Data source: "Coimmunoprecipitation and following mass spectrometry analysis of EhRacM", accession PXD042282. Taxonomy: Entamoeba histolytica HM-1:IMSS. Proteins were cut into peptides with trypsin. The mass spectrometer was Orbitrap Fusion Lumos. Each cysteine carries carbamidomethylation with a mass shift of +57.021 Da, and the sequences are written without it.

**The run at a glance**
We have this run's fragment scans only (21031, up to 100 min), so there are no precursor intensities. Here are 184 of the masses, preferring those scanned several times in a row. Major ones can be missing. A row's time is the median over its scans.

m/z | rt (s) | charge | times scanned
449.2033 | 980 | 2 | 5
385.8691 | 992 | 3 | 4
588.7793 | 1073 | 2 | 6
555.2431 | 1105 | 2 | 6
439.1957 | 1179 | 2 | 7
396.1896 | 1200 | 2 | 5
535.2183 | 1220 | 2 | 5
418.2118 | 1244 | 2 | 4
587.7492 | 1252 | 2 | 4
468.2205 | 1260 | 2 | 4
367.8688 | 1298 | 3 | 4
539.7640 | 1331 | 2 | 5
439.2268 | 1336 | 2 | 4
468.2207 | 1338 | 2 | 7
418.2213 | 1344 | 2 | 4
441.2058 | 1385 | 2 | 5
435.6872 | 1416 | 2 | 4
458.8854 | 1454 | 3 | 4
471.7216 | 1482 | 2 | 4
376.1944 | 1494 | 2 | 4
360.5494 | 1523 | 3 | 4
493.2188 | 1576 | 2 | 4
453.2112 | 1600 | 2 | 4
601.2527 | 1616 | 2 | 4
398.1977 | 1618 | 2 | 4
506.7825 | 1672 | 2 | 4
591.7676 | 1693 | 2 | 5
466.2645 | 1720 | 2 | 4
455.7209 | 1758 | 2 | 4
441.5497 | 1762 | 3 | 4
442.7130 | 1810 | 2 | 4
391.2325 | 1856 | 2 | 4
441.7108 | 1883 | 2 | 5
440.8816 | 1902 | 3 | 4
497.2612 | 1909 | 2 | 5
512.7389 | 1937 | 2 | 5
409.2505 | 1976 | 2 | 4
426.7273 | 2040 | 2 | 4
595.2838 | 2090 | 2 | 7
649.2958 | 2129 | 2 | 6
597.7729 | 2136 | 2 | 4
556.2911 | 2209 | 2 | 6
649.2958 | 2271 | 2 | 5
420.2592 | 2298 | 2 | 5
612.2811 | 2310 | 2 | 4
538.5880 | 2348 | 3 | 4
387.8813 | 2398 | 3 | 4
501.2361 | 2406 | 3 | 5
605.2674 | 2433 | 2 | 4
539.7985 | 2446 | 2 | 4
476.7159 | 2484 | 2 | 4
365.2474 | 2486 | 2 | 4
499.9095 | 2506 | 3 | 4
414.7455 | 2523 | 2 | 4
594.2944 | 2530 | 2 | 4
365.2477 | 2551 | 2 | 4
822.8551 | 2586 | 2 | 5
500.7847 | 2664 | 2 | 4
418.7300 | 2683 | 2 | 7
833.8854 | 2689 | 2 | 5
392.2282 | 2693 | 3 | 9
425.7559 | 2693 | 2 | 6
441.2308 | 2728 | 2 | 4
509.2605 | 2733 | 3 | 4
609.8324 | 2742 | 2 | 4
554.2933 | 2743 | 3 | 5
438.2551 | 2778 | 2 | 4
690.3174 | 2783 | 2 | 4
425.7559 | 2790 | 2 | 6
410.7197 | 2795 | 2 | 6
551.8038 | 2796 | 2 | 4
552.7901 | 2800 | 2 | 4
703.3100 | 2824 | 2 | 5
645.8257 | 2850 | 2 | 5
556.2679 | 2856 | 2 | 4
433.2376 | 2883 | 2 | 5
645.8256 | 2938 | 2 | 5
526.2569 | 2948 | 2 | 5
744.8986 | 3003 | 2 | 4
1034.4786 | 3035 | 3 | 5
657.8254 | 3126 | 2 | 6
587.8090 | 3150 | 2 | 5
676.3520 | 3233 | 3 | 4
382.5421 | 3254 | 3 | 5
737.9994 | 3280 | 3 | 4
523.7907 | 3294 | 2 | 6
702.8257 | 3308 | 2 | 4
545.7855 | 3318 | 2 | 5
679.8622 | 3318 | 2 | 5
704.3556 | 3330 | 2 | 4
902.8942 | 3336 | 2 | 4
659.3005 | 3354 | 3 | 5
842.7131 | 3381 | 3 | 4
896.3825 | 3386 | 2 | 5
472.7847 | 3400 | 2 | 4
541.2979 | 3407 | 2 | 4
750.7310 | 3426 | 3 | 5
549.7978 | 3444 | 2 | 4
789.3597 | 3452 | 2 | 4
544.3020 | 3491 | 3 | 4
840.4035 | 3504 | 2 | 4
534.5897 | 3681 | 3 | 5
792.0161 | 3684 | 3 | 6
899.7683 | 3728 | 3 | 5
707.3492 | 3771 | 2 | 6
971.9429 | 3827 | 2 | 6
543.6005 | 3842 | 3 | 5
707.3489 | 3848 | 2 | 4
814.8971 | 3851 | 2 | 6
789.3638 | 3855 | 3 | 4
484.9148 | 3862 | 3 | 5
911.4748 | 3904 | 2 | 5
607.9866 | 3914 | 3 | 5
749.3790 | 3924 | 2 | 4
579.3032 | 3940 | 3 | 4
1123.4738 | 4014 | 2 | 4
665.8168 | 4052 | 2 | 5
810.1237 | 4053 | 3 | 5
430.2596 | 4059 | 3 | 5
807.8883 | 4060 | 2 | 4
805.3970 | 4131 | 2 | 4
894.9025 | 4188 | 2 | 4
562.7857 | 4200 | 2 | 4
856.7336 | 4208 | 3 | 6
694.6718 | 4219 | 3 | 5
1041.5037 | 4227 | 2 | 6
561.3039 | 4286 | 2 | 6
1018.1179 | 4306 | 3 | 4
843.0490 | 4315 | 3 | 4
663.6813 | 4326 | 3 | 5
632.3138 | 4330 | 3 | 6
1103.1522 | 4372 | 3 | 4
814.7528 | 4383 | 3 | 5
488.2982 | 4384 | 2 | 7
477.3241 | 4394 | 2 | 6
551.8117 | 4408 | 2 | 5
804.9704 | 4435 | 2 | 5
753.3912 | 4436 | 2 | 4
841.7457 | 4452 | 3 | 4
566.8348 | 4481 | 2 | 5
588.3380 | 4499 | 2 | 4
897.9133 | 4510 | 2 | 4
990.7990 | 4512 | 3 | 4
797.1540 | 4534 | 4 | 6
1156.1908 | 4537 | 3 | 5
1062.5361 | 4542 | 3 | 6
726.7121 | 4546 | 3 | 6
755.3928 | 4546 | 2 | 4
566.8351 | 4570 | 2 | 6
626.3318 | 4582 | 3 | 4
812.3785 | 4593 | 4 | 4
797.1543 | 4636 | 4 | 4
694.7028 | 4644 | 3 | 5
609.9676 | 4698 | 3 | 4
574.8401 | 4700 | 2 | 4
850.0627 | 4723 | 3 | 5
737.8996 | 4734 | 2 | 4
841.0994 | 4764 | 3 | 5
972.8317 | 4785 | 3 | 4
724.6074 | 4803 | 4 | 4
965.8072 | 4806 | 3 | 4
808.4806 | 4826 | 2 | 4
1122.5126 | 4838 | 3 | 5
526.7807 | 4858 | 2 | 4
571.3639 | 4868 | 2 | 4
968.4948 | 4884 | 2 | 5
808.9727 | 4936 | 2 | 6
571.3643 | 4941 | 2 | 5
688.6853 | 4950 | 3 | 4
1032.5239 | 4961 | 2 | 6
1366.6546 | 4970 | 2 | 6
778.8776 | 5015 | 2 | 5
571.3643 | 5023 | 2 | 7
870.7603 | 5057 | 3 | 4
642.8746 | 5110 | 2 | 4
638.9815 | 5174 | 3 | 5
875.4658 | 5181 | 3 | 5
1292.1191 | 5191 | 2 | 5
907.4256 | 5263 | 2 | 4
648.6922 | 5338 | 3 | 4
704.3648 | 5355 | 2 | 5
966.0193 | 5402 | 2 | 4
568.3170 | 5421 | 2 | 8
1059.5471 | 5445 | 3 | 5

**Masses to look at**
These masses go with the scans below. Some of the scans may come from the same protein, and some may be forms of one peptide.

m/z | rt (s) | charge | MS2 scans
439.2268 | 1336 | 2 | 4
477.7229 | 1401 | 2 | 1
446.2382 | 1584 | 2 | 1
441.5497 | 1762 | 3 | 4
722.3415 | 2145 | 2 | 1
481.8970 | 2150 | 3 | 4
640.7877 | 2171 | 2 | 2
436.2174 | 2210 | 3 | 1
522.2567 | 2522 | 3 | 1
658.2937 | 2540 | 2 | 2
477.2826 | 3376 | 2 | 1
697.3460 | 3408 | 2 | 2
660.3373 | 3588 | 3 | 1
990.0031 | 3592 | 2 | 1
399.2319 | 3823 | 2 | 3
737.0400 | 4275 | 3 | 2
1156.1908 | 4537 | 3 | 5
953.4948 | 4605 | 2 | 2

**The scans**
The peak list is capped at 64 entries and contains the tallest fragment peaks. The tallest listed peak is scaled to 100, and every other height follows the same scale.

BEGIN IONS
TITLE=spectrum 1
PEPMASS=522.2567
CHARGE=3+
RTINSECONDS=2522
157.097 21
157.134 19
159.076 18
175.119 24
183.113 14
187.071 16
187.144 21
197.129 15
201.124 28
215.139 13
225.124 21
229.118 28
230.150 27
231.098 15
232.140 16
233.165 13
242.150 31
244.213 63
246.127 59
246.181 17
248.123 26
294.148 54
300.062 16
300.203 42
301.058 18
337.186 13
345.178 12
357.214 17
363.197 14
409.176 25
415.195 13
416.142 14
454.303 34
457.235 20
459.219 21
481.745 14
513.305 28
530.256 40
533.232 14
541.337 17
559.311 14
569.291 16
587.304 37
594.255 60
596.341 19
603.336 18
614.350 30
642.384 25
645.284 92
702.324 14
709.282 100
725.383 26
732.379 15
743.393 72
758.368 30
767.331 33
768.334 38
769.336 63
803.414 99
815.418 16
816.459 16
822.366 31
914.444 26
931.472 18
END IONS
Ion assignments:
157.097: b2
230.150: y2-CH4SO
294.148: y2
345.178: y3-CH4SO
357.214: internal-KLD
363.197: b7-H2O++
409.176: y3
416.142: internal-DAND
459.219: y4-CH4SO
513.305: b5
530.256: y5-CH4SO
594.255: y5
596.341: b6-H2O
614.350: b6
645.284: y6-CH4SO
709.282: y6
725.383: b7-H2O
743.393: b7
758.368: y7-CH4SO
822.366: y7
Putative peptide: GVKLDTELDANDM[+15.9949]K, probability 0.99
From: Pyruvate, phosphate dikinase (PPDK, P37213)
Probably mixed in: IQAELDEVK (2+, m/z 522.78): b2 242.150, y2 246.181, y5 603.336, y6 732.379, y7 803.414, y8 931.472

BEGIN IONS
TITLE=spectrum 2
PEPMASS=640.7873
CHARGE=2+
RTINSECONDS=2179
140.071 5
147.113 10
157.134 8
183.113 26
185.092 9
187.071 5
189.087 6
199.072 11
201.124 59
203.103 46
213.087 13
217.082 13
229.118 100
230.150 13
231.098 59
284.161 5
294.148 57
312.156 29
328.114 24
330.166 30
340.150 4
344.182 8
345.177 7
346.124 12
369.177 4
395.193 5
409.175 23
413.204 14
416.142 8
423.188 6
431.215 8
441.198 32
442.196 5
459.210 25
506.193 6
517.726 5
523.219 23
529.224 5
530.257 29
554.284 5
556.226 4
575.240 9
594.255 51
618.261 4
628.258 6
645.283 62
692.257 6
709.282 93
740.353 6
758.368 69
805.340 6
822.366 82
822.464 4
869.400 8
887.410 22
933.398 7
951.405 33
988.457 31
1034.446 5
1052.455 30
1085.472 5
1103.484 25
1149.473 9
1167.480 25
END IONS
Against scan 1, the neutral mass is about 284.19 Da lighter. Shared peaks include that scan's y2, y3, y5, y6 and y7. Moved by the same mass: scan 1's b5 to 229.118 (b2 here), b6 to 330.166 (b3 here), b7 to 459.210 (b4 here).
Ion assignments:
147.113: y1
187.071: internal-DA
189.087: internal-DT-CO
199.072: internal-DT-H2O
201.124: a2
203.103: internal-TE-CO
213.087: internal-TE-H2O
217.082: internal-DT
229.118: b2
230.150: y2-CH4SO
231.098: internal-TE
294.148: y2
312.156: b3-H2O
328.114: internal-DTE-H2O
330.166: b3
344.182: internal-TEL
345.177: y3-CH4SO
346.124: internal-DTE
409.175: y3
416.142: internal-DAND
431.215: a4
441.198: b4-H2O
459.210: b4
506.193: y4-NH3
517.726: y9-H2O++
523.219: y4
530.257: y5-CH4SO
554.284: b5-H2O
575.240: y10-H2O++
594.255: y5
645.283: y6-CH4SO
692.257: y6-NH3
709.282: y6
740.353: b7-H2O
758.368: y7-CH4SO
805.340: y7-NH3
822.366: y7
887.410: y8-CH4SO
933.398: y8-H2O
951.405: y8
988.457: y9-CH4SO
1034.446: y9-H2O
1052.455: y9
1103.484: y10-CH4SO
1149.473: y10-H2O
1167.480: y10
Putative peptide: LDTELDANDM[+15.9949]K, probability 0.99
From: Pyruvate, phosphate dikinase (PPDK, P37213)

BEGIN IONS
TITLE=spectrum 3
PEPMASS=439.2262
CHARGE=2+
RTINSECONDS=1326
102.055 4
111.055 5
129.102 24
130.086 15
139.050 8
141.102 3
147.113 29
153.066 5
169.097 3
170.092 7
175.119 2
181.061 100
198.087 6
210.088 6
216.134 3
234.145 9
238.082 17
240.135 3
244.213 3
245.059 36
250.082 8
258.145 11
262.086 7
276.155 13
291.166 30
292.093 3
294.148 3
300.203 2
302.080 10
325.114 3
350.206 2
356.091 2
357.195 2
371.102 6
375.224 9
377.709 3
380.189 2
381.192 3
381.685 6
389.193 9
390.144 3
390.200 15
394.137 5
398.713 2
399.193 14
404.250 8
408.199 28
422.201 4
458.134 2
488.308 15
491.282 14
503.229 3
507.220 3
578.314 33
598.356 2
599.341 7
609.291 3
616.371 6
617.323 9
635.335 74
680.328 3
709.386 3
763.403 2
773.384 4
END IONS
Ion assignments:
102.055: immonium E
129.102: y1-H2O
130.086: y1-NH3
147.113: y1
198.087: b2-CH4SO
245.059: b2-NH3
258.145: y2-H2O
262.086: b2
276.155: y2
375.224: y3
390.144: b3
488.308: y4
503.229: b4
598.356: y5-H2O
599.341: y5-NH3
616.371: y5
763.403: y6
Putative peptide: NM[+15.9949]QLVEK, probability 0.99
From: Pyruvate, phosphate dikinase (PPDK, P37213)

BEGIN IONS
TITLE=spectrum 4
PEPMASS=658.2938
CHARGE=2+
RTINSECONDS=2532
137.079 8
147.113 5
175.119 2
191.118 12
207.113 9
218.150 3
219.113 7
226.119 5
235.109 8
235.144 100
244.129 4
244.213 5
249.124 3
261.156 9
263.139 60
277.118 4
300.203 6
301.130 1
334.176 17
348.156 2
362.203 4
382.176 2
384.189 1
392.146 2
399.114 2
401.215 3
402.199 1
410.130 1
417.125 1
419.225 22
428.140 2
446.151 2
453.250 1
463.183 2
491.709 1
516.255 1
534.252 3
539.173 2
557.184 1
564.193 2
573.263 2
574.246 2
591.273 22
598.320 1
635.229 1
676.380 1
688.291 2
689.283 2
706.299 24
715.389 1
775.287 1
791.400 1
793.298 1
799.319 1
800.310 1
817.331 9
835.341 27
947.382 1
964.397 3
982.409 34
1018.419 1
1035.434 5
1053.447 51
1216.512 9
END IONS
Ion assignments:
147.113: y1
191.118: internal-AF-CO
207.113: internal-YA-CO
219.113: internal-AF
235.109: internal-YA
235.144: a2
244.129: y2-NH3
249.124: internal-FE-CO
261.156: y2
263.139: b2
277.118: internal-FE
334.176: b3
348.156: internal-AFE
362.203: y3
382.176: internal-YAF
392.146: internal-FED
401.215: y4-H2O
402.199: y4-NH3
417.125: internal-EDGD
419.225: y4
463.183: internal-AFED
491.709: y9++
534.252: y5
573.263: y6-H2O
574.246: y6-NH3
591.273: y6
688.291: y7-H2O
706.299: y7
817.331: y8-H2O
835.341: y8
964.397: y9-H2O
982.409: y9
1035.434: y10-H2O
1053.447: y10
1216.512: y11
Putative peptide: VYAFEDGDGTNK, probability 0.99
From: Pyruvate, phosphate dikinase (PPDK, P37213)

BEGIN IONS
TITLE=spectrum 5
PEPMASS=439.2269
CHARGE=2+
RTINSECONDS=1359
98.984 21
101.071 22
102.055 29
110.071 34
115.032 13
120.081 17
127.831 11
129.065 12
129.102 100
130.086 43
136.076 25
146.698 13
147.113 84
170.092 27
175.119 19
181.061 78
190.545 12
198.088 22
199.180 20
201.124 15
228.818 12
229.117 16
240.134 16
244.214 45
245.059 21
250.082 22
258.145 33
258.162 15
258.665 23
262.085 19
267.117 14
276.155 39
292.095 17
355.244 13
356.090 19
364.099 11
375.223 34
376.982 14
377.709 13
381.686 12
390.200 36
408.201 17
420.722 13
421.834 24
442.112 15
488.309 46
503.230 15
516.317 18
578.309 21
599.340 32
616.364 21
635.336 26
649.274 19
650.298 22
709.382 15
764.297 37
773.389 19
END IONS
The same precursor as scan 3. Shared peaks include scan 3's b2, b4, y1, y2, y3, y4 and y5.
Ion assignments:
101.071: immonium Q
102.055: immonium E
129.102: y1-H2O
130.086: y1-NH3
147.113: y1
198.088: b2-CH4SO
245.059: b2-NH3
258.145: y2-H2O
262.085: b2
276.155: y2
375.223: y3
488.309: y4
503.230: b4
599.340: y5-NH3
616.364: y5
Putative peptide: NM[+15.9949]QLVEK, probability 0.99
From: Pyruvate, phosphate dikinase (PPDK, P37213)

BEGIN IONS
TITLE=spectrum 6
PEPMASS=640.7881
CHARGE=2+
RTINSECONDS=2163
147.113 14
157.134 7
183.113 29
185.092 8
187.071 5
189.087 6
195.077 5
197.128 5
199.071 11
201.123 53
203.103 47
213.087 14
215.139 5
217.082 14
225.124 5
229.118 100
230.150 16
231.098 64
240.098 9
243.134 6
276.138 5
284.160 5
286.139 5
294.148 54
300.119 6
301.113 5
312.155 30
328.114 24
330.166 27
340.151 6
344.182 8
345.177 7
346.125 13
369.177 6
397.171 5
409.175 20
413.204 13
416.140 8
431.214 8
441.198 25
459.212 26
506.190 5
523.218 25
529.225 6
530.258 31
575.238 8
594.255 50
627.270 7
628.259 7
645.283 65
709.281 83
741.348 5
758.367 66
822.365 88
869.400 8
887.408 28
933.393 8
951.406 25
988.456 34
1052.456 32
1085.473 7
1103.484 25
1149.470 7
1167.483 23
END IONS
The same precursor as scan 2 and at about the same time. Shared peaks include that scan's y3, y4, y5, y6, y7, y8, y9 and y10.
Ion assignments:
147.113: y1
187.071: internal-DA
189.087: internal-DT-CO
199.071: internal-DT-H2O
201.123: a2
203.103: internal-TE-CO
213.087: internal-TE-H2O
215.139: internal-EL-CO
217.082: internal-DT
225.124: internal-EL-H2O
229.118: b2
230.150: y2-CH4SO
231.098: internal-TE
243.134: internal-EL
276.138: y2-H2O
294.148: y2
301.113: internal-DAN
312.155: b3-H2O
328.114: internal-DTE-H2O
330.166: b3
344.182: internal-TEL
345.177: y3-CH4SO
346.125: internal-DTE
409.175: y3
416.140: internal-DAND
431.214: a4
441.198: b4-H2O
459.212: b4
506.190: y4-NH3
523.218: y4
530.258: y5-CH4SO
575.238: y10-H2O++
594.255: y5
645.283: y6-CH4SO
709.281: y6
758.367: y7-CH4SO
822.365: y7
887.408: y8-CH4SO
933.393: y8-H2O
951.406: y8
988.456: y9-CH4SO
1052.456: y9
1103.484: y10-CH4SO
1149.470: y10-H2O
1167.483: y10
Putative peptide: LDTELDANDM[+15.9949]K, probability 0.99
From: Pyruvate, phosphate dikinase (PPDK, P37213)

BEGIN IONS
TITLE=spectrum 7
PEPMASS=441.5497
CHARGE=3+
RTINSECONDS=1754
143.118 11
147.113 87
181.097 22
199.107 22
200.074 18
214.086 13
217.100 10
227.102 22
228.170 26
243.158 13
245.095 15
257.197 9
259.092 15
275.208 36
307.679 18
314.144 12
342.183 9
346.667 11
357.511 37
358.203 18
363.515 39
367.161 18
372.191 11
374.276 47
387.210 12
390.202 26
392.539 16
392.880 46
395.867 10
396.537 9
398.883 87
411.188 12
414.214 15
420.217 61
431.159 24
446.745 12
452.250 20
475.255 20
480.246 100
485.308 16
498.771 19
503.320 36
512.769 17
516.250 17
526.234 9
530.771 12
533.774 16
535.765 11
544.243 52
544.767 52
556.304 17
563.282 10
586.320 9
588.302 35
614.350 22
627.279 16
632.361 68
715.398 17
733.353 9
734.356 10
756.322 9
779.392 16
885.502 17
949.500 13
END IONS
Ion assignments:
147.113: y1
181.097: b2-CH4SO
217.100: a2
243.158: y4-H2O++
245.095: b2
257.197: y2-H2O
275.208: y2
307.679: y5-H2O++
358.203: y6-CH4SO++
367.161: b4-CH4SO
374.276: y3
390.202: y6++
392.539: y10+++
420.217: precursor-CH4SO+++
431.159: b4
446.745: y7++
475.255: y8++
480.246: b5-CH4SO
485.308: y4-H2O
503.320: y4
516.250: a5
526.234: b5-H2O
530.771: y9-H2O++
544.243: b5
556.304: y10-CH4SO++
588.302: y10++
614.350: y5-H2O
627.279: b6-CH4SO
632.361: y5
715.398: y6-CH4SO
756.322: b7-CH4SO
779.392: y6
885.502: y8-CH4SO
949.500: y8
Putative peptide: M[+15.9949]PEGLM[+15.9949]EEVKK, probability 0.99
From: Pyruvate, phosphate dikinase (PPDK, P37213)

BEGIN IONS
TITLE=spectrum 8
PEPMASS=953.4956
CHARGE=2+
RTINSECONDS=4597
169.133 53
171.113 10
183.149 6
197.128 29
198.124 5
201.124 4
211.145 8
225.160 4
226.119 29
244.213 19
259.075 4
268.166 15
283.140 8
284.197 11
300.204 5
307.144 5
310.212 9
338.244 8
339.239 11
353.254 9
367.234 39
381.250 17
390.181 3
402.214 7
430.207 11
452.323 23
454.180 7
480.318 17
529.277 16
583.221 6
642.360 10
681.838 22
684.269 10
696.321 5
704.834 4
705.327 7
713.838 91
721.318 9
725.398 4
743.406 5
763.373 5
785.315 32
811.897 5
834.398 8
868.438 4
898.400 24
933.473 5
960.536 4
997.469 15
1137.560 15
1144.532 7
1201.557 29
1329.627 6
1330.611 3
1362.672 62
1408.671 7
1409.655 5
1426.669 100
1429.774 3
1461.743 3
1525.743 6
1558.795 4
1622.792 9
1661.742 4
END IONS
Ion assignments:
169.133: internal-PV-CO
171.113: b2
183.149: internal-LP-CO
197.128: internal-PV
198.124: internal-PQ-CO
211.145: internal-LP
226.119: internal-PQ
268.166: internal-GLP
283.140: internal-PQG
284.197: b3
307.144: y2
310.212: internal-LPV
353.254: a4
367.234: internal-GLPV
381.250: b4
390.181: y3-CH4SO
430.207: internal-PQGF
452.323: a5
454.180: y3
480.318: b5
529.277: internal-PQGFV
583.221: y4
642.360: internal-PQGFVI
681.838: y12-CH4SO++
684.269: y5
704.834: y12-H2O++
705.327: y12-NH3++
713.838: y12++
721.318: y6-CH4SO
763.373: y13++
785.315: y6
811.897: y14++
834.398: y7-CH4SO
868.438: y15++
898.400: y7
933.473: y8-CH4SO
997.469: y8
1137.560: y10-CH4SO
1144.532: y9
1201.557: y10
1329.627: y11
1362.672: y12-CH4SO
1408.671: y12-H2O
1409.655: y12-NH3
1426.669: y12
1461.743: y13-CH4SO
1525.743: y13
1558.795: y14-CH4SO
1622.792: y14
Putative peptide: IGLPVPQGFVITTEM[+15.9949]CK, probability 0.99
From: Pyruvate, phosphate dikinase (PPDK, P37213)

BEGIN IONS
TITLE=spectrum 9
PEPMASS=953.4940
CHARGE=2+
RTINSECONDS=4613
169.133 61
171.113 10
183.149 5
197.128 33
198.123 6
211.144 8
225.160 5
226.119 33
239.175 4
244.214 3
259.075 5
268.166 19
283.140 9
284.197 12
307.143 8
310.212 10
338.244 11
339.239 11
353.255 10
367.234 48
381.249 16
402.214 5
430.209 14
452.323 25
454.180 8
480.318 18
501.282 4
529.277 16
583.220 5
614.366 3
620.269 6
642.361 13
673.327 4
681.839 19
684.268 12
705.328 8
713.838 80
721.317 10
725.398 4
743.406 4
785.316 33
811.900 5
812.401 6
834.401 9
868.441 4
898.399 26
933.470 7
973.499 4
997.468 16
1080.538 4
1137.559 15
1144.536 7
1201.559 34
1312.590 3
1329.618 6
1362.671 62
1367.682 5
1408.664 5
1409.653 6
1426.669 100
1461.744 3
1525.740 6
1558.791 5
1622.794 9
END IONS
The same precursor as scan 8 and at about the same time. Shared peaks include that scan's y10, y11, y12, y12++, y13, y14, y14++ and y15++.
Ion assignments:
169.133: internal-PV-CO
171.113: b2
183.149: internal-LP-CO
197.128: internal-PV
198.123: internal-PQ-CO
211.144: internal-LP
226.119: internal-PQ
268.166: internal-GLP
283.140: internal-PQG
284.197: b3
307.143: y2
310.212: internal-LPV
353.255: a4
367.234: internal-GLPV
381.249: b4
430.209: internal-PQGF
452.323: a5
454.180: y3
480.318: b5
529.277: internal-PQGFV
583.220: y4
620.269: y5-CH4SO
642.361: internal-PQGFVI
681.839: y12-CH4SO++
684.268: y5
705.328: y12-NH3++
713.838: y12++
721.317: y6-CH4SO
785.316: y6
811.900: y14++
812.401: y14++ isotope
834.401: y7-CH4SO
868.441: y15++
898.399: y7
933.470: y8-CH4SO
997.468: y8
1080.538: y9-CH4SO
1137.559: y10-CH4SO
1144.536: y9
1201.559: y10
1312.590: y11-NH3
1329.618: y11
1362.671: y12-CH4SO
1408.664: y12-H2O
1409.653: y12-NH3
1426.669: y12
1461.744: y13-CH4SO
1525.740: y13
1558.791: y14-CH4SO
1622.794: y14
Putative peptide: IGLPVPQGFVITTEM[+15.9949]CK, probability 0.99
From: Pyruvate, phosphate dikinase (PPDK, P37213)

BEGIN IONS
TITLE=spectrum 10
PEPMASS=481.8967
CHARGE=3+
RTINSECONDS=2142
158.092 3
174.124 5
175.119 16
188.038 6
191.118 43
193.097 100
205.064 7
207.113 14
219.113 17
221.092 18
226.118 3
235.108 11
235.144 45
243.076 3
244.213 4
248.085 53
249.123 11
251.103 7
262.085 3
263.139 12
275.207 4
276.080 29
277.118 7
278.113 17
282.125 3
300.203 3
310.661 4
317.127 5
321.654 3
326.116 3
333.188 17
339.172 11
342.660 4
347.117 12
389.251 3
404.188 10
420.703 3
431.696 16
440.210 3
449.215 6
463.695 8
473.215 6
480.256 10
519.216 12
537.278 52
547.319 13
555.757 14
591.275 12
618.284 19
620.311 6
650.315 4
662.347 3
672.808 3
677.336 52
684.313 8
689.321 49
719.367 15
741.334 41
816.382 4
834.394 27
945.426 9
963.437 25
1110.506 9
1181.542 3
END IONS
Compared with scan 4, this peptide measures about 128.10 Da heavier. Shared peaks include scan 4's b2. Moved by the same mass: scan 4's y1 to 275.207 (y2 here), y2 to 389.251 (y3 here), y4 to 547.319 (y5 here), y5 to 662.347 (y6 here), y6 to 719.367 (y7 here).
Ion assignments:
235.144: a2
263.139: b2
275.207: y2
389.251: y3
473.215: y9-H2O++
547.319: y5
555.757: y10++
591.275: y11++
662.347: y6
672.808: y12++
719.367: y7
816.382: y8-H2O
834.394: y8
945.426: y9-H2O
963.437: y9
1110.506: y10
1181.542: y11
Putative peptide: VYAFEDGDGTNKK, probability 0.99
From: Pyruvate, phosphate dikinase (PPDK, P37213)
Probably mixed in: GYGM[+15.9949]GFGTR (2+, m/z 481.21): y1 175.119, b2 221.092, b3 278.113, y3 333.188, y4 480.256, y5 537.278, y6 684.313, y7 741.334

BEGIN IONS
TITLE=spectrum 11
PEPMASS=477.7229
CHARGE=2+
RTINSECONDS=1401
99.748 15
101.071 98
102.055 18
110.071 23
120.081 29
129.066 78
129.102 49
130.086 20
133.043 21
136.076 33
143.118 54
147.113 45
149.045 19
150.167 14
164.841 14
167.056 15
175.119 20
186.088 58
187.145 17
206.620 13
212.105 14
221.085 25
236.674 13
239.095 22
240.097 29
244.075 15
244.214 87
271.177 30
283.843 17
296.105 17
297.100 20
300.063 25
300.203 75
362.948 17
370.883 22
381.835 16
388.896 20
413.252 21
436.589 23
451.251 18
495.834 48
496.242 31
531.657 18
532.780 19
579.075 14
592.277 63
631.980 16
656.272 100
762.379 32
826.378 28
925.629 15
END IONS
Ion assignments:
101.071: a2
129.066: b2
129.102: y1-H2O
130.086: y1-NH3
133.043: immonium C(cam)
147.113: y1
186.088: b3
496.242: y4
592.277: y5-CH4SO
656.272: y5
762.379: y7-CH4SO
826.378: y7
Putative peptide: GAGLCTM[+15.9949]TK, probability 0.99
From: Pyruvate, phosphate dikinase (PPDK, P37213)

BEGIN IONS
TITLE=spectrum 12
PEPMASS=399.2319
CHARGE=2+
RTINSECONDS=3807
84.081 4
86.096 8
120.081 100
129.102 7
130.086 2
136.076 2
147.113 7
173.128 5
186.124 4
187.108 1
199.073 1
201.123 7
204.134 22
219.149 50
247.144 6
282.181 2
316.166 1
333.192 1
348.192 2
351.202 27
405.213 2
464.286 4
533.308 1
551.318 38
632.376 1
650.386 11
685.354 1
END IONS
Ion assignments:
84.081: immonium K-NH3
86.096: immonium L/I
120.081: immonium F
129.102: y1-H2O
130.086: y1-NH3
147.113: y1
173.128: internal-SL-CO
186.124: y2-H2O
187.108: y2-NH3
201.123: internal-SL
204.134: y2
219.149: a2
247.144: b2
316.166: b3-H2O
333.192: y3-H2O
348.192: internal-SLF
351.202: y3
405.213: internal-SLFG
464.286: y4
533.308: y5-H2O
551.318: y5
632.376: y6-H2O
650.386: y6
Putative peptide: FVSLFGK, probability 0.99
From: Pyruvate, phosphate dikinase (PPDK, P37213)

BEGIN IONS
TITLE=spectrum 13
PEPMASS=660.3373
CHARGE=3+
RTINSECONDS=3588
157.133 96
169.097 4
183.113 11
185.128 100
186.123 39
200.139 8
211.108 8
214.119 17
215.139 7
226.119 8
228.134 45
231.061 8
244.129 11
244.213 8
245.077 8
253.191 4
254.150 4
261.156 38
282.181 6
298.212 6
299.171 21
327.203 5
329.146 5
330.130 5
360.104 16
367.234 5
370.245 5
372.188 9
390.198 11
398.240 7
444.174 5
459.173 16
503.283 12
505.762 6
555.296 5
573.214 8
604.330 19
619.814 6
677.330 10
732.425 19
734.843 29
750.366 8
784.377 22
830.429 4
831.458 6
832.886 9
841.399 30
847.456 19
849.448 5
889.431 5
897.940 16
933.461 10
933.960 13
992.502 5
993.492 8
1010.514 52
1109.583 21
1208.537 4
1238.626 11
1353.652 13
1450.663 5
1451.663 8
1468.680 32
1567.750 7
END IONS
Ion assignments:
157.133: a2
185.128: b2
186.123: internal-NV-CO
200.139: internal-LN-CO
214.119: internal-NV
215.139: internal-TL
228.134: internal-LN
231.061: internal-DD
244.129: y2-NH3
245.077: internal-DE
261.156: y2
298.212: b3
299.171: internal-ALN
327.203: internal-LNV
329.146: internal-NVD
330.130: internal-VDD
360.104: internal-DDE
372.188: y3-H2O
390.198: y3
398.240: internal-ALNV
444.174: internal-NVDD
459.173: internal-VDDE
503.283: y4
505.762: y8++
555.296: y9++
604.330: y5
619.814: y10++
677.330: y11++
732.425: y6
734.843: y12++
784.377: y13++
830.429: y7-NH3
832.886: y14-NH3++
841.399: y14++
847.456: y7
889.431: y15-NH3++
897.940: y15++
933.461: y16++
933.960: y16++ isotope
992.502: y8-H2O
993.492: y8-NH3
1010.514: y8
1109.583: y9
1238.626: y10
1353.652: y11
1450.663: y12-H2O
1451.663: y12-NH3
1468.680: y12
1567.750: y13
Putative peptide: IALNVDDEVYDKTLENK, probability 0.99
From: Pyruvate, phosphate dikinase (PPDK, P37213)

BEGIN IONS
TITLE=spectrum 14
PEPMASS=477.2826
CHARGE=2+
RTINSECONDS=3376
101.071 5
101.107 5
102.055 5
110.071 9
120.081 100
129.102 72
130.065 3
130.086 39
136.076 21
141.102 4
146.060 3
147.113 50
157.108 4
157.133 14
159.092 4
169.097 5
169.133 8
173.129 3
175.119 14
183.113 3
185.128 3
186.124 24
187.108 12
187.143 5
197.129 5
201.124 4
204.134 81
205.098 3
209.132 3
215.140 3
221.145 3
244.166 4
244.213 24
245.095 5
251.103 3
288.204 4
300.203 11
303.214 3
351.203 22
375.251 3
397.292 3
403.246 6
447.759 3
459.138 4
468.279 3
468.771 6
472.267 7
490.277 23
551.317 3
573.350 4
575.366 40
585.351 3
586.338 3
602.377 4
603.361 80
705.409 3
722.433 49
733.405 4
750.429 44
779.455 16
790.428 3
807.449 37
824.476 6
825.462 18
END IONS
Relative to scan 12, the neutral mass is about 156.10 Da heavier. Shared peaks include scan 12's y1, y2, y3 and y5. Moved by the same mass: that scan's b2 to 403.246 (b3 here).
Ion assignments:
101.107: immonium K
120.081: immonium F
129.102: y1-H2O
130.086: y1-NH3
147.113: y1
173.129: internal-SL-CO
183.113: internal-SL-H2O
186.124: y2-H2O
187.108: y2-NH3
201.124: internal-SL
204.134: y2
205.098: internal-FG
351.203: y3
375.251: a3
403.246: b3
468.279: precursor-H2O++
468.771: precursor-NH3++
472.267: b4-H2O
490.277: b4
551.317: y5
575.366: a5
585.351: b5-H2O
586.338: b5-NH3
603.361: b5
722.433: a6
733.405: b6-NH3
750.429: b6
779.455: a7
790.428: b7-NH3
807.449: b7
Putative peptide: RFVSLFGK, probability 0.99
From: Pyruvate, phosphate dikinase (PPDK, P37213)

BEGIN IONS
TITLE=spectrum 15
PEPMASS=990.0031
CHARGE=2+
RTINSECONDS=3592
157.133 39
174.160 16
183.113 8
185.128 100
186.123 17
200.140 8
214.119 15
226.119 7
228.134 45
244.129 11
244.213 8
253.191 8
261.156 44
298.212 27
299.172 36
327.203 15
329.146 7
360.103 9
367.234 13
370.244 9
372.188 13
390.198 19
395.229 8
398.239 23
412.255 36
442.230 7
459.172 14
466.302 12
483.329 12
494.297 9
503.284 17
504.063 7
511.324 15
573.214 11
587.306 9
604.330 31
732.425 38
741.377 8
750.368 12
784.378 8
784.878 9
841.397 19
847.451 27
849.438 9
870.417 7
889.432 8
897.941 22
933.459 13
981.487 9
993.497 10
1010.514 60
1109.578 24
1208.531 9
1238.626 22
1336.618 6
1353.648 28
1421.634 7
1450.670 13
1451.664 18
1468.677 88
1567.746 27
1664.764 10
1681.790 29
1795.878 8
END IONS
Same neutral mass as scan 13, at another charge and at about the same time. Shared peaks include that scan's y10, y11, y12, y13, y13++, y14++, y15++ and y16++.
Ion assignments:
157.133: a2
185.128: b2
186.123: internal-NV-CO
200.140: internal-LN-CO
214.119: internal-NV
228.134: internal-LN
244.129: y2-NH3
261.156: y2
298.212: b3
299.172: internal-ALN
327.203: internal-LNV
329.146: internal-NVD
360.103: internal-DDE
372.188: y3-H2O
390.198: y3
395.229: b4-NH3
398.239: internal-ALNV
412.255: b4
442.230: internal-LNVD
459.172: internal-VDDE
483.329: a5
494.297: b5-NH3
503.284: y4
511.324: b5
587.306: y5-NH3
604.330: y5
732.425: y6
741.377: b7
784.378: y13++
784.878: y13++ isotope
841.397: y14++
847.451: y7
870.417: b8
889.432: y15-NH3++
897.941: y15++
933.459: y16++
981.487: precursor-NH3++
993.497: y8-NH3
1010.514: y8
1109.578: y9
1238.626: y10
1336.618: y11-NH3
1353.648: y11
1450.670: y12-H2O
1451.664: y12-NH3
1468.677: y12
1567.746: y13
1664.764: y14-NH3
1681.790: y14
Putative peptide: IALNVDDEVYDKTLENK, probability 0.99
From: Pyruvate, phosphate dikinase (PPDK, P37213)

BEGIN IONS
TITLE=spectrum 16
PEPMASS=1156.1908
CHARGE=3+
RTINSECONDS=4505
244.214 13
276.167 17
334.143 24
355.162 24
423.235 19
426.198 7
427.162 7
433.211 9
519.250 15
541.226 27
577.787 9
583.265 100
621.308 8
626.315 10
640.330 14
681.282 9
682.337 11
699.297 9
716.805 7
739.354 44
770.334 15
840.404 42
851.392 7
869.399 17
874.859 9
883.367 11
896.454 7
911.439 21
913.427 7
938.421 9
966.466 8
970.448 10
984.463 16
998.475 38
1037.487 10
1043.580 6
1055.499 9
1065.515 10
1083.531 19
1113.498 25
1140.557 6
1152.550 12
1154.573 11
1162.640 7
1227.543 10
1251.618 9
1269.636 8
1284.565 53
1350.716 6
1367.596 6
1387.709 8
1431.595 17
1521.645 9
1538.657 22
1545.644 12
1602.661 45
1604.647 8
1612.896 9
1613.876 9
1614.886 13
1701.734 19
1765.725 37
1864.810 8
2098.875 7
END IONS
Ion assignments:
276.167: y2
334.143: internal-VSM[+15.9949]
355.162: internal-PEQ
423.235: y3
426.198: internal-PEQA
433.211: internal-VVSM[+15.9949]
541.226: internal-PEQAD
583.265: y4
640.330: b6
682.337: y5
739.354: y6
840.404: y7
874.859: y16-NH3++
883.367: y16++
911.439: y8
913.427: b9
984.463: b10
998.475: y9
1065.515: b11-H2O
1083.531: b11
1113.498: y10
1152.550: b12-H2O
1227.543: y11
1251.618: b13-H2O
1269.636: b13
1284.565: y12
1367.596: y13-CH4SO
1431.595: y13
1538.657: y15-CH4SO
1545.644: y14
1602.661: y15
1701.734: y16-CH4SO
1765.725: y16
1864.810: y17
2098.875: y19
Putative peptide: ITPEQADGTAVSVVSM[+15.9949]VYGNM[+15.9949]GNDSATGVCFTR, probability 0.99
From: Pyruvate, phosphate dikinase (PPDK, P37213)

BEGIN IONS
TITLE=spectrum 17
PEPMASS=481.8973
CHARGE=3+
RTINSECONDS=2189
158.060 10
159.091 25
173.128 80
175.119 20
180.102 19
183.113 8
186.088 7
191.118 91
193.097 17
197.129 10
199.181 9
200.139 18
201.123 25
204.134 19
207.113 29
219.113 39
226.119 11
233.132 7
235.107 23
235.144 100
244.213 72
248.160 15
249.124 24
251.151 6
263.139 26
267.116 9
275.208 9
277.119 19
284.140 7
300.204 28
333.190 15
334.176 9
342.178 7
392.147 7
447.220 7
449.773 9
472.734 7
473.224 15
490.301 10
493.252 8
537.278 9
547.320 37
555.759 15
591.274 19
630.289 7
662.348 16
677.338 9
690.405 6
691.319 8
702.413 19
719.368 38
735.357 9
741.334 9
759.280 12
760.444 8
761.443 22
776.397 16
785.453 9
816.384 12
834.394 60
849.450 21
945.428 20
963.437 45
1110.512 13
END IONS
Same precursor as scan 10. Shared peaks include scan 10's y5, y6, y7, y8, y9, y10, y10++ and y11++.
Ion assignments:
235.144: a2
263.139: b2
275.208: y2
334.176: b3
392.147: internal-FED
490.301: y4
547.320: y5
555.759: y10++
591.274: y11++
662.348: y6
719.368: y7
816.384: y8-H2O
834.394: y8
945.428: y9-H2O
963.437: y9
1110.512: y10
Putative peptide: VYAFEDGDGTNKK, probability 0.99
From: Pyruvate, phosphate dikinase (PPDK, P37213)

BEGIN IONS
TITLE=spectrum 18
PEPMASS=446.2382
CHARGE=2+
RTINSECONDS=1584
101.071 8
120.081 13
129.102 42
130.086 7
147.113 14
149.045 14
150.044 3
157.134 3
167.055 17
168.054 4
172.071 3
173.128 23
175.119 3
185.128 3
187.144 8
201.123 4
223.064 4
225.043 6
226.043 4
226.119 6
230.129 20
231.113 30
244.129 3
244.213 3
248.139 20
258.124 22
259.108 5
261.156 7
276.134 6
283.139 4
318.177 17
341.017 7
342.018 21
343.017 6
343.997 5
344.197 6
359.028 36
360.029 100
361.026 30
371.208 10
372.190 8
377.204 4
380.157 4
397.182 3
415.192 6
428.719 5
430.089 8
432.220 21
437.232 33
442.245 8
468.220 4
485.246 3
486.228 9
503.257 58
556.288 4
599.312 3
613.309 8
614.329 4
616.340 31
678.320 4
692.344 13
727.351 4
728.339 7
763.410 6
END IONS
Ion assignments:
101.071: a1
120.081: immonium F
129.102: y1-H2O
130.086: y1-NH3
147.113: y1
157.134: internal-IA-CO
172.071: internal-NG
185.128: internal-IA
244.129: y2-NH3
248.139: a2
258.124: b2-H2O
259.108: b2-NH3
261.156: y2
276.134: b2
318.177: y3
371.208: b3-H2O
372.190: b3-NH3
415.192: y4-NH3
432.220: y4
437.232: precursor-H2O++
442.245: b4-H2O
486.228: y5-NH3
503.257: y5
556.288: b5-H2O
599.312: y6-NH3
613.309: b6-H2O
616.340: y6
727.351: b7-H2O
728.339: b7-NH3
763.410: y7
Putative peptide: QFIANGNK, probability 0.99
From: Pyruvate, phosphate dikinase (PPDK, P37213)

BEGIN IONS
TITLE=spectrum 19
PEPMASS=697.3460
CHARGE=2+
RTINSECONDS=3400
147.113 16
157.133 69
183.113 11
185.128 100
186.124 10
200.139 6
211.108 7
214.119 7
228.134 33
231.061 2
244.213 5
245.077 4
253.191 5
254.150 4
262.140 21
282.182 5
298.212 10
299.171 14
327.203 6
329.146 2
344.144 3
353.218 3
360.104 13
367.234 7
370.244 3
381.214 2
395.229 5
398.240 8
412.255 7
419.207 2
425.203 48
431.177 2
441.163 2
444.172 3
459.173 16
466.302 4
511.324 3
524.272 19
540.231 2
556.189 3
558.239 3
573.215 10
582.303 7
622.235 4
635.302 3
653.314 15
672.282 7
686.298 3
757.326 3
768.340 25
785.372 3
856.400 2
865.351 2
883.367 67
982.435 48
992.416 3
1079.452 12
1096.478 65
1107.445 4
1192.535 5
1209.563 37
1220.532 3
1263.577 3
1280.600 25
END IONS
Against scan 13, the neutral mass is about 585.31 Da lighter. The peaks in common include scan 13's b2 and b3. Moved by the same mass: scan 13's y6 to 147.113 (y1 here), y7 to 262.140 (y2 here), y8 to 425.203 (y3 here), y9 to 524.272 (y4 here), y10 to 653.314 (y5 here).
Ion assignments:
147.113: y1
157.133: a2
185.128: b2
186.124: internal-NV-CO
200.139: internal-LN-CO
214.119: internal-NV
228.134: internal-LN
231.061: internal-DD
245.077: internal-DE
262.140: y2
298.212: b3
299.171: internal-ALN
327.203: internal-LNV
329.146: internal-NVD
344.144: internal-DEV
360.104: internal-DDE
395.229: b4-NH3
398.240: internal-ALNV
412.255: b4
425.203: y3
444.172: internal-NVDD
459.173: internal-VDDE
511.324: b5
524.272: y4
540.231: y9-NH3++
635.302: y5-H2O
653.314: y5
768.340: y6
865.351: y7-H2O
883.367: y7
982.435: y8
1079.452: y9-NH3
1096.478: y9
1192.535: y10-NH3
1209.563: y10
1263.577: y11-NH3
1280.600: y11
Putative peptide: IALNVDDEVYDK, probability 0.99
From: Pyruvate, phosphate dikinase (PPDK, P37213)

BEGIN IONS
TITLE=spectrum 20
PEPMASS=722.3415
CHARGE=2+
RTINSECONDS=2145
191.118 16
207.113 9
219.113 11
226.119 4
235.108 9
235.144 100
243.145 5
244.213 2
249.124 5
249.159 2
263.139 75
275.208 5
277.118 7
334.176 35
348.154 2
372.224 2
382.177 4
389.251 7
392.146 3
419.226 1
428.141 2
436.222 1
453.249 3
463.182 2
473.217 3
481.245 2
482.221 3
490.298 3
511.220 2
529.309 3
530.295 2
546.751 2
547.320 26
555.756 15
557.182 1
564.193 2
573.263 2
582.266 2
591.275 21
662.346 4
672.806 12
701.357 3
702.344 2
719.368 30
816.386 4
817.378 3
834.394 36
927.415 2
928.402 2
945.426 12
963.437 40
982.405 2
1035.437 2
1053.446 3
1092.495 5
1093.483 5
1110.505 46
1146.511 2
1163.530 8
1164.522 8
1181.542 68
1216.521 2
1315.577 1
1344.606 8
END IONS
Same neutral mass as scan 10, at another charge and at about the same time. Shared peaks include scan 10's y7, y8, y9, y10, y10++, y11, y11++ and y12++.
Ion assignments:
191.118: internal-AF-CO
207.113: internal-YA-CO
219.113: internal-AF
235.108: internal-YA
235.144: a2
243.145: internal-NK
249.124: internal-FE-CO
263.139: b2
275.208: y2
277.118: internal-FE
334.176: b3
348.154: internal-AFE
372.224: y3-NH3
382.177: internal-YAF
389.251: y3
392.146: internal-FED
453.249: a4
463.182: internal-AFED
473.217: y9-H2O++
481.245: b4
482.221: y9++
490.298: y4
511.220: internal-YAFE
529.309: y5-H2O
530.295: y5-NH3
546.751: y10-H2O++
547.320: y5
555.756: y10++
582.266: y11-H2O++
591.275: y11++
662.346: y6
672.806: y12++
701.357: y7-H2O
702.344: y7-NH3
719.368: y7
816.386: y8-H2O
834.394: y8
945.426: y9-H2O
963.437: y9
1092.495: y10-H2O
1093.483: y10-NH3
1110.505: y10
1163.530: y11-H2O
1164.522: y11-NH3
1181.542: y11
1344.606: y12
Putative peptide: VYAFEDGDGTNKK, probability 0.99
From: Pyruvate, phosphate dikinase (PPDK, P37213)

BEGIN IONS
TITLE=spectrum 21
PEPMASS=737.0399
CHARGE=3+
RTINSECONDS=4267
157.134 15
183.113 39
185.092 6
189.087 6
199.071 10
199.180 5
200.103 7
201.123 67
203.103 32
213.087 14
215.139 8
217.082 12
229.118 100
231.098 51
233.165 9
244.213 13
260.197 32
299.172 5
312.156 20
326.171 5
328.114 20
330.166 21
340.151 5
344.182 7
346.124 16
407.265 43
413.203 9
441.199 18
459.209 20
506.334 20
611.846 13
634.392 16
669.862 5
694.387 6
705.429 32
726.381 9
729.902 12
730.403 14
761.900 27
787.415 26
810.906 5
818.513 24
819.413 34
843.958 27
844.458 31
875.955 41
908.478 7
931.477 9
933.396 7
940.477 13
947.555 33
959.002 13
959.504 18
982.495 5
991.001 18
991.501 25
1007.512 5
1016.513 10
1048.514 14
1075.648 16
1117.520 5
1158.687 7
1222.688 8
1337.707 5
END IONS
Compared with scan 6, this peptide measures about 928.54 Da heavier. The peaks in common include that scan's b2, b3 and b4. Moved by the same mass: scan 6's y1 to 1075.648 (y9 here), y2 to 1222.688 (y10 here), y3 to 1337.707 (y11 here).
Ion assignments:
189.087: internal-DT-CO
199.071: internal-DT-H2O
200.103: internal-AQ
201.123: a2
203.103: internal-TE-CO
213.087: internal-TE-H2O
217.082: internal-DT
229.118: b2
231.098: internal-TE
260.197: y2
299.172: internal-AQV
312.156: b3-H2O
326.171: internal-TEL-H2O
328.114: internal-DTE-H2O
330.166: b3
344.182: internal-TEL
346.124: internal-DTE
407.265: y3
441.199: b4-H2O
459.209: b4
506.334: y4
611.846: y10++
634.392: y5
694.387: y12-CH4SO++
705.429: y6
726.381: y12++
729.902: y13-CH4SO++
730.403: y13-CH4SO++ isotope
761.900: y13++
787.415: y14-CH4SO++
810.906: y14-NH3++
818.513: y7
819.413: y14++
843.958: y15-CH4SO++
844.458: y15-CH4SO++ isotope
875.955: y15++
908.478: y16-CH4SO++
931.477: y16-H2O++
940.477: y16++
947.555: y8
959.002: y17-CH4SO++
959.504: y17-CH4SO++ isotope
982.495: y17-NH3++
991.001: y17++
991.501: y17++ isotope
1016.513: y18-CH4SO++
1048.514: y18++
1075.648: y9
1158.687: y10-CH4SO
1222.688: y10
1337.707: y11
Putative peptide: LDTELDANDM[+15.9949]KELAQVFIK, probability 0.99
From: Pyruvate, phosphate dikinase (PPDK, P37213)

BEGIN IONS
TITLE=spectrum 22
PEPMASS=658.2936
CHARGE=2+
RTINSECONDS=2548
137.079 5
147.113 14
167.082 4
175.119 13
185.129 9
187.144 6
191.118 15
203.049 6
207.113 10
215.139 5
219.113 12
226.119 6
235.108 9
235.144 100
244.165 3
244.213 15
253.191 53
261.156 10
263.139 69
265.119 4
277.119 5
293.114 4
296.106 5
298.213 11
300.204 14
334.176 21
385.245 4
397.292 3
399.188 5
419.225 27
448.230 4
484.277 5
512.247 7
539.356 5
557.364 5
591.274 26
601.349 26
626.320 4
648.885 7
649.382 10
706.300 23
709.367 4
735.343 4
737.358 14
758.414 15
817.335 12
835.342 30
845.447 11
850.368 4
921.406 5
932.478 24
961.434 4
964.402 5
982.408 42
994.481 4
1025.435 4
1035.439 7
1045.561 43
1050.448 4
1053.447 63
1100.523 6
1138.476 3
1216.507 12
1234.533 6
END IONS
Same precursor as scan 4 and at about the same time. Recurring here: that scan's y2, y4, y6, y7, y8, y9, y10 and y11.
Ion assignments:
147.113: y1
191.118: internal-AF-CO
207.113: internal-YA-CO
219.113: internal-AF
235.108: internal-YA
235.144: a2
261.156: y2
263.139: b2
277.119: internal-FE
334.176: b3
419.225: y4
591.274: y6
706.300: y7
817.335: y8-H2O
835.342: y8
964.402: y9-H2O
982.408: y9
1035.439: y10-H2O
1053.447: y10
1216.507: y11
Putative peptide: VYAFEDGDGTNK, probability 0.99
From: Pyruvate, phosphate dikinase (PPDK, P37213)

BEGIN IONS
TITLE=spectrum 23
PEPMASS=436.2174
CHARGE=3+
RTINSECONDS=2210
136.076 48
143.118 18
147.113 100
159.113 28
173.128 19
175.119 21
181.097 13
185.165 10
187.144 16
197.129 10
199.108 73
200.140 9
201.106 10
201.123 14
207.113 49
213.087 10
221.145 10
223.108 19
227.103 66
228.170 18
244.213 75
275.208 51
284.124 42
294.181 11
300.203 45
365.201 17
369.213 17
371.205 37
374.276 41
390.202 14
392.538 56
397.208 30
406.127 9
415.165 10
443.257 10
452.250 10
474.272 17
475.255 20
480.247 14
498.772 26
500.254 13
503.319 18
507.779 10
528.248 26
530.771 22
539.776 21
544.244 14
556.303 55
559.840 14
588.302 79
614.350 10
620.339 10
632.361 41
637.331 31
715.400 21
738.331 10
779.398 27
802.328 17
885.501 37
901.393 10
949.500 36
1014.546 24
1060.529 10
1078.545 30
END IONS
Relative to scan 7, this peptide measures about 16.00 Da lighter. Shared peaks include that scan's y4, y5, y6, y6++, y8, y8++, y10++ and y10+++. Shifted by that mass: that scan's b4 to 415.165, b5 to 528.248.
Ion assignments:
147.113: y1
201.106: a2
275.208: y2
284.124: internal-PEG
374.276: y3
390.202: y6++
392.538: y10+++
397.208: internal-PEGL
406.127: internal-M[+15.9949]EE
415.165: b4
443.257: y8-CH4SO++
475.255: y8++
500.254: a5
503.319: y4
507.779: y9-CH4SO++
528.248: b5
530.771: y9-H2O++
539.776: y9++
544.244: internal-PEGLM[+15.9949]
556.303: y10-CH4SO++
588.302: y10++
614.350: y5-H2O
632.361: y5
715.400: y6-CH4SO
779.398: y6
885.501: y8-CH4SO
949.500: y8
1014.546: y9-CH4SO
1060.529: y9-H2O
1078.545: y9
Putative peptide: MPEGLM[+15.9949]EEVKK, probability 0.99
From: Pyruvate, phosphate dikinase (PPDK, P37213)

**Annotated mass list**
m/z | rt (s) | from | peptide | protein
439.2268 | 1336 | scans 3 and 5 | NM[+15.9949]QLVEK | PPDK
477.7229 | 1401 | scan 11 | GAGLCTM[+15.9949]TK | PPDK
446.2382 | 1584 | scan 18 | QFIANGNK | PPDK
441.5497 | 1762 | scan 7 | M[+15.9949]PEGLM[+15.9949]EEVKK | PPDK
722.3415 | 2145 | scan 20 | VYAFEDGDGTNKK | PPDK
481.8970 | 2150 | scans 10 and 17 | VYAFEDGDGTNKK | PPDK
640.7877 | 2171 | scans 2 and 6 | LDTELDANDM[+15.9949]K | PPDK
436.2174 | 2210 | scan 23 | MPEGLM[+15.9949]EEVKK | PPDK
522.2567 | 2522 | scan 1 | GVKLDTELDANDM[+15.9949]K | PPDK
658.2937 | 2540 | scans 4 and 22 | VYAFEDGDGTNK | PPDK
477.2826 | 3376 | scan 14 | RFVSLFGK | PPDK
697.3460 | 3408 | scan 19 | IALNVDDEVYDK | PPDK
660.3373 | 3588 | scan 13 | IALNVDDEVYDKTLENK | PPDK
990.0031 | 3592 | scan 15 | IALNVDDEVYDKTLENK | PPDK
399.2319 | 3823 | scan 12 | FVSLFGK | PPDK
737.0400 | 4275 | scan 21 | LDTELDANDM[+15.9949]KELAQVFIK | PPDK
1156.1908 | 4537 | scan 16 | ITPEQADGTAVSVVSM[+15.9949]VYGNM[+15.9949]GNDSATGVCFTR | PPDK
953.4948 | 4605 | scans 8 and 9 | IGLPVPQGFVITTEM[+15.9949]CK | PPDK

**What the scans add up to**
- Scans 1, 2, 3, 4, 5, 6, 7, 8, 9, 10, 11, 12, 13, 14, 15, 16, 17, 18, 19, 20, 21, 22 and 23: 15 peptides of Pyruvate, phosphate dikinase (PPDK, P37213). These scans cover residues 4-16, 22-73, 134-158, 163-184 and 227-259 of its 885 residues.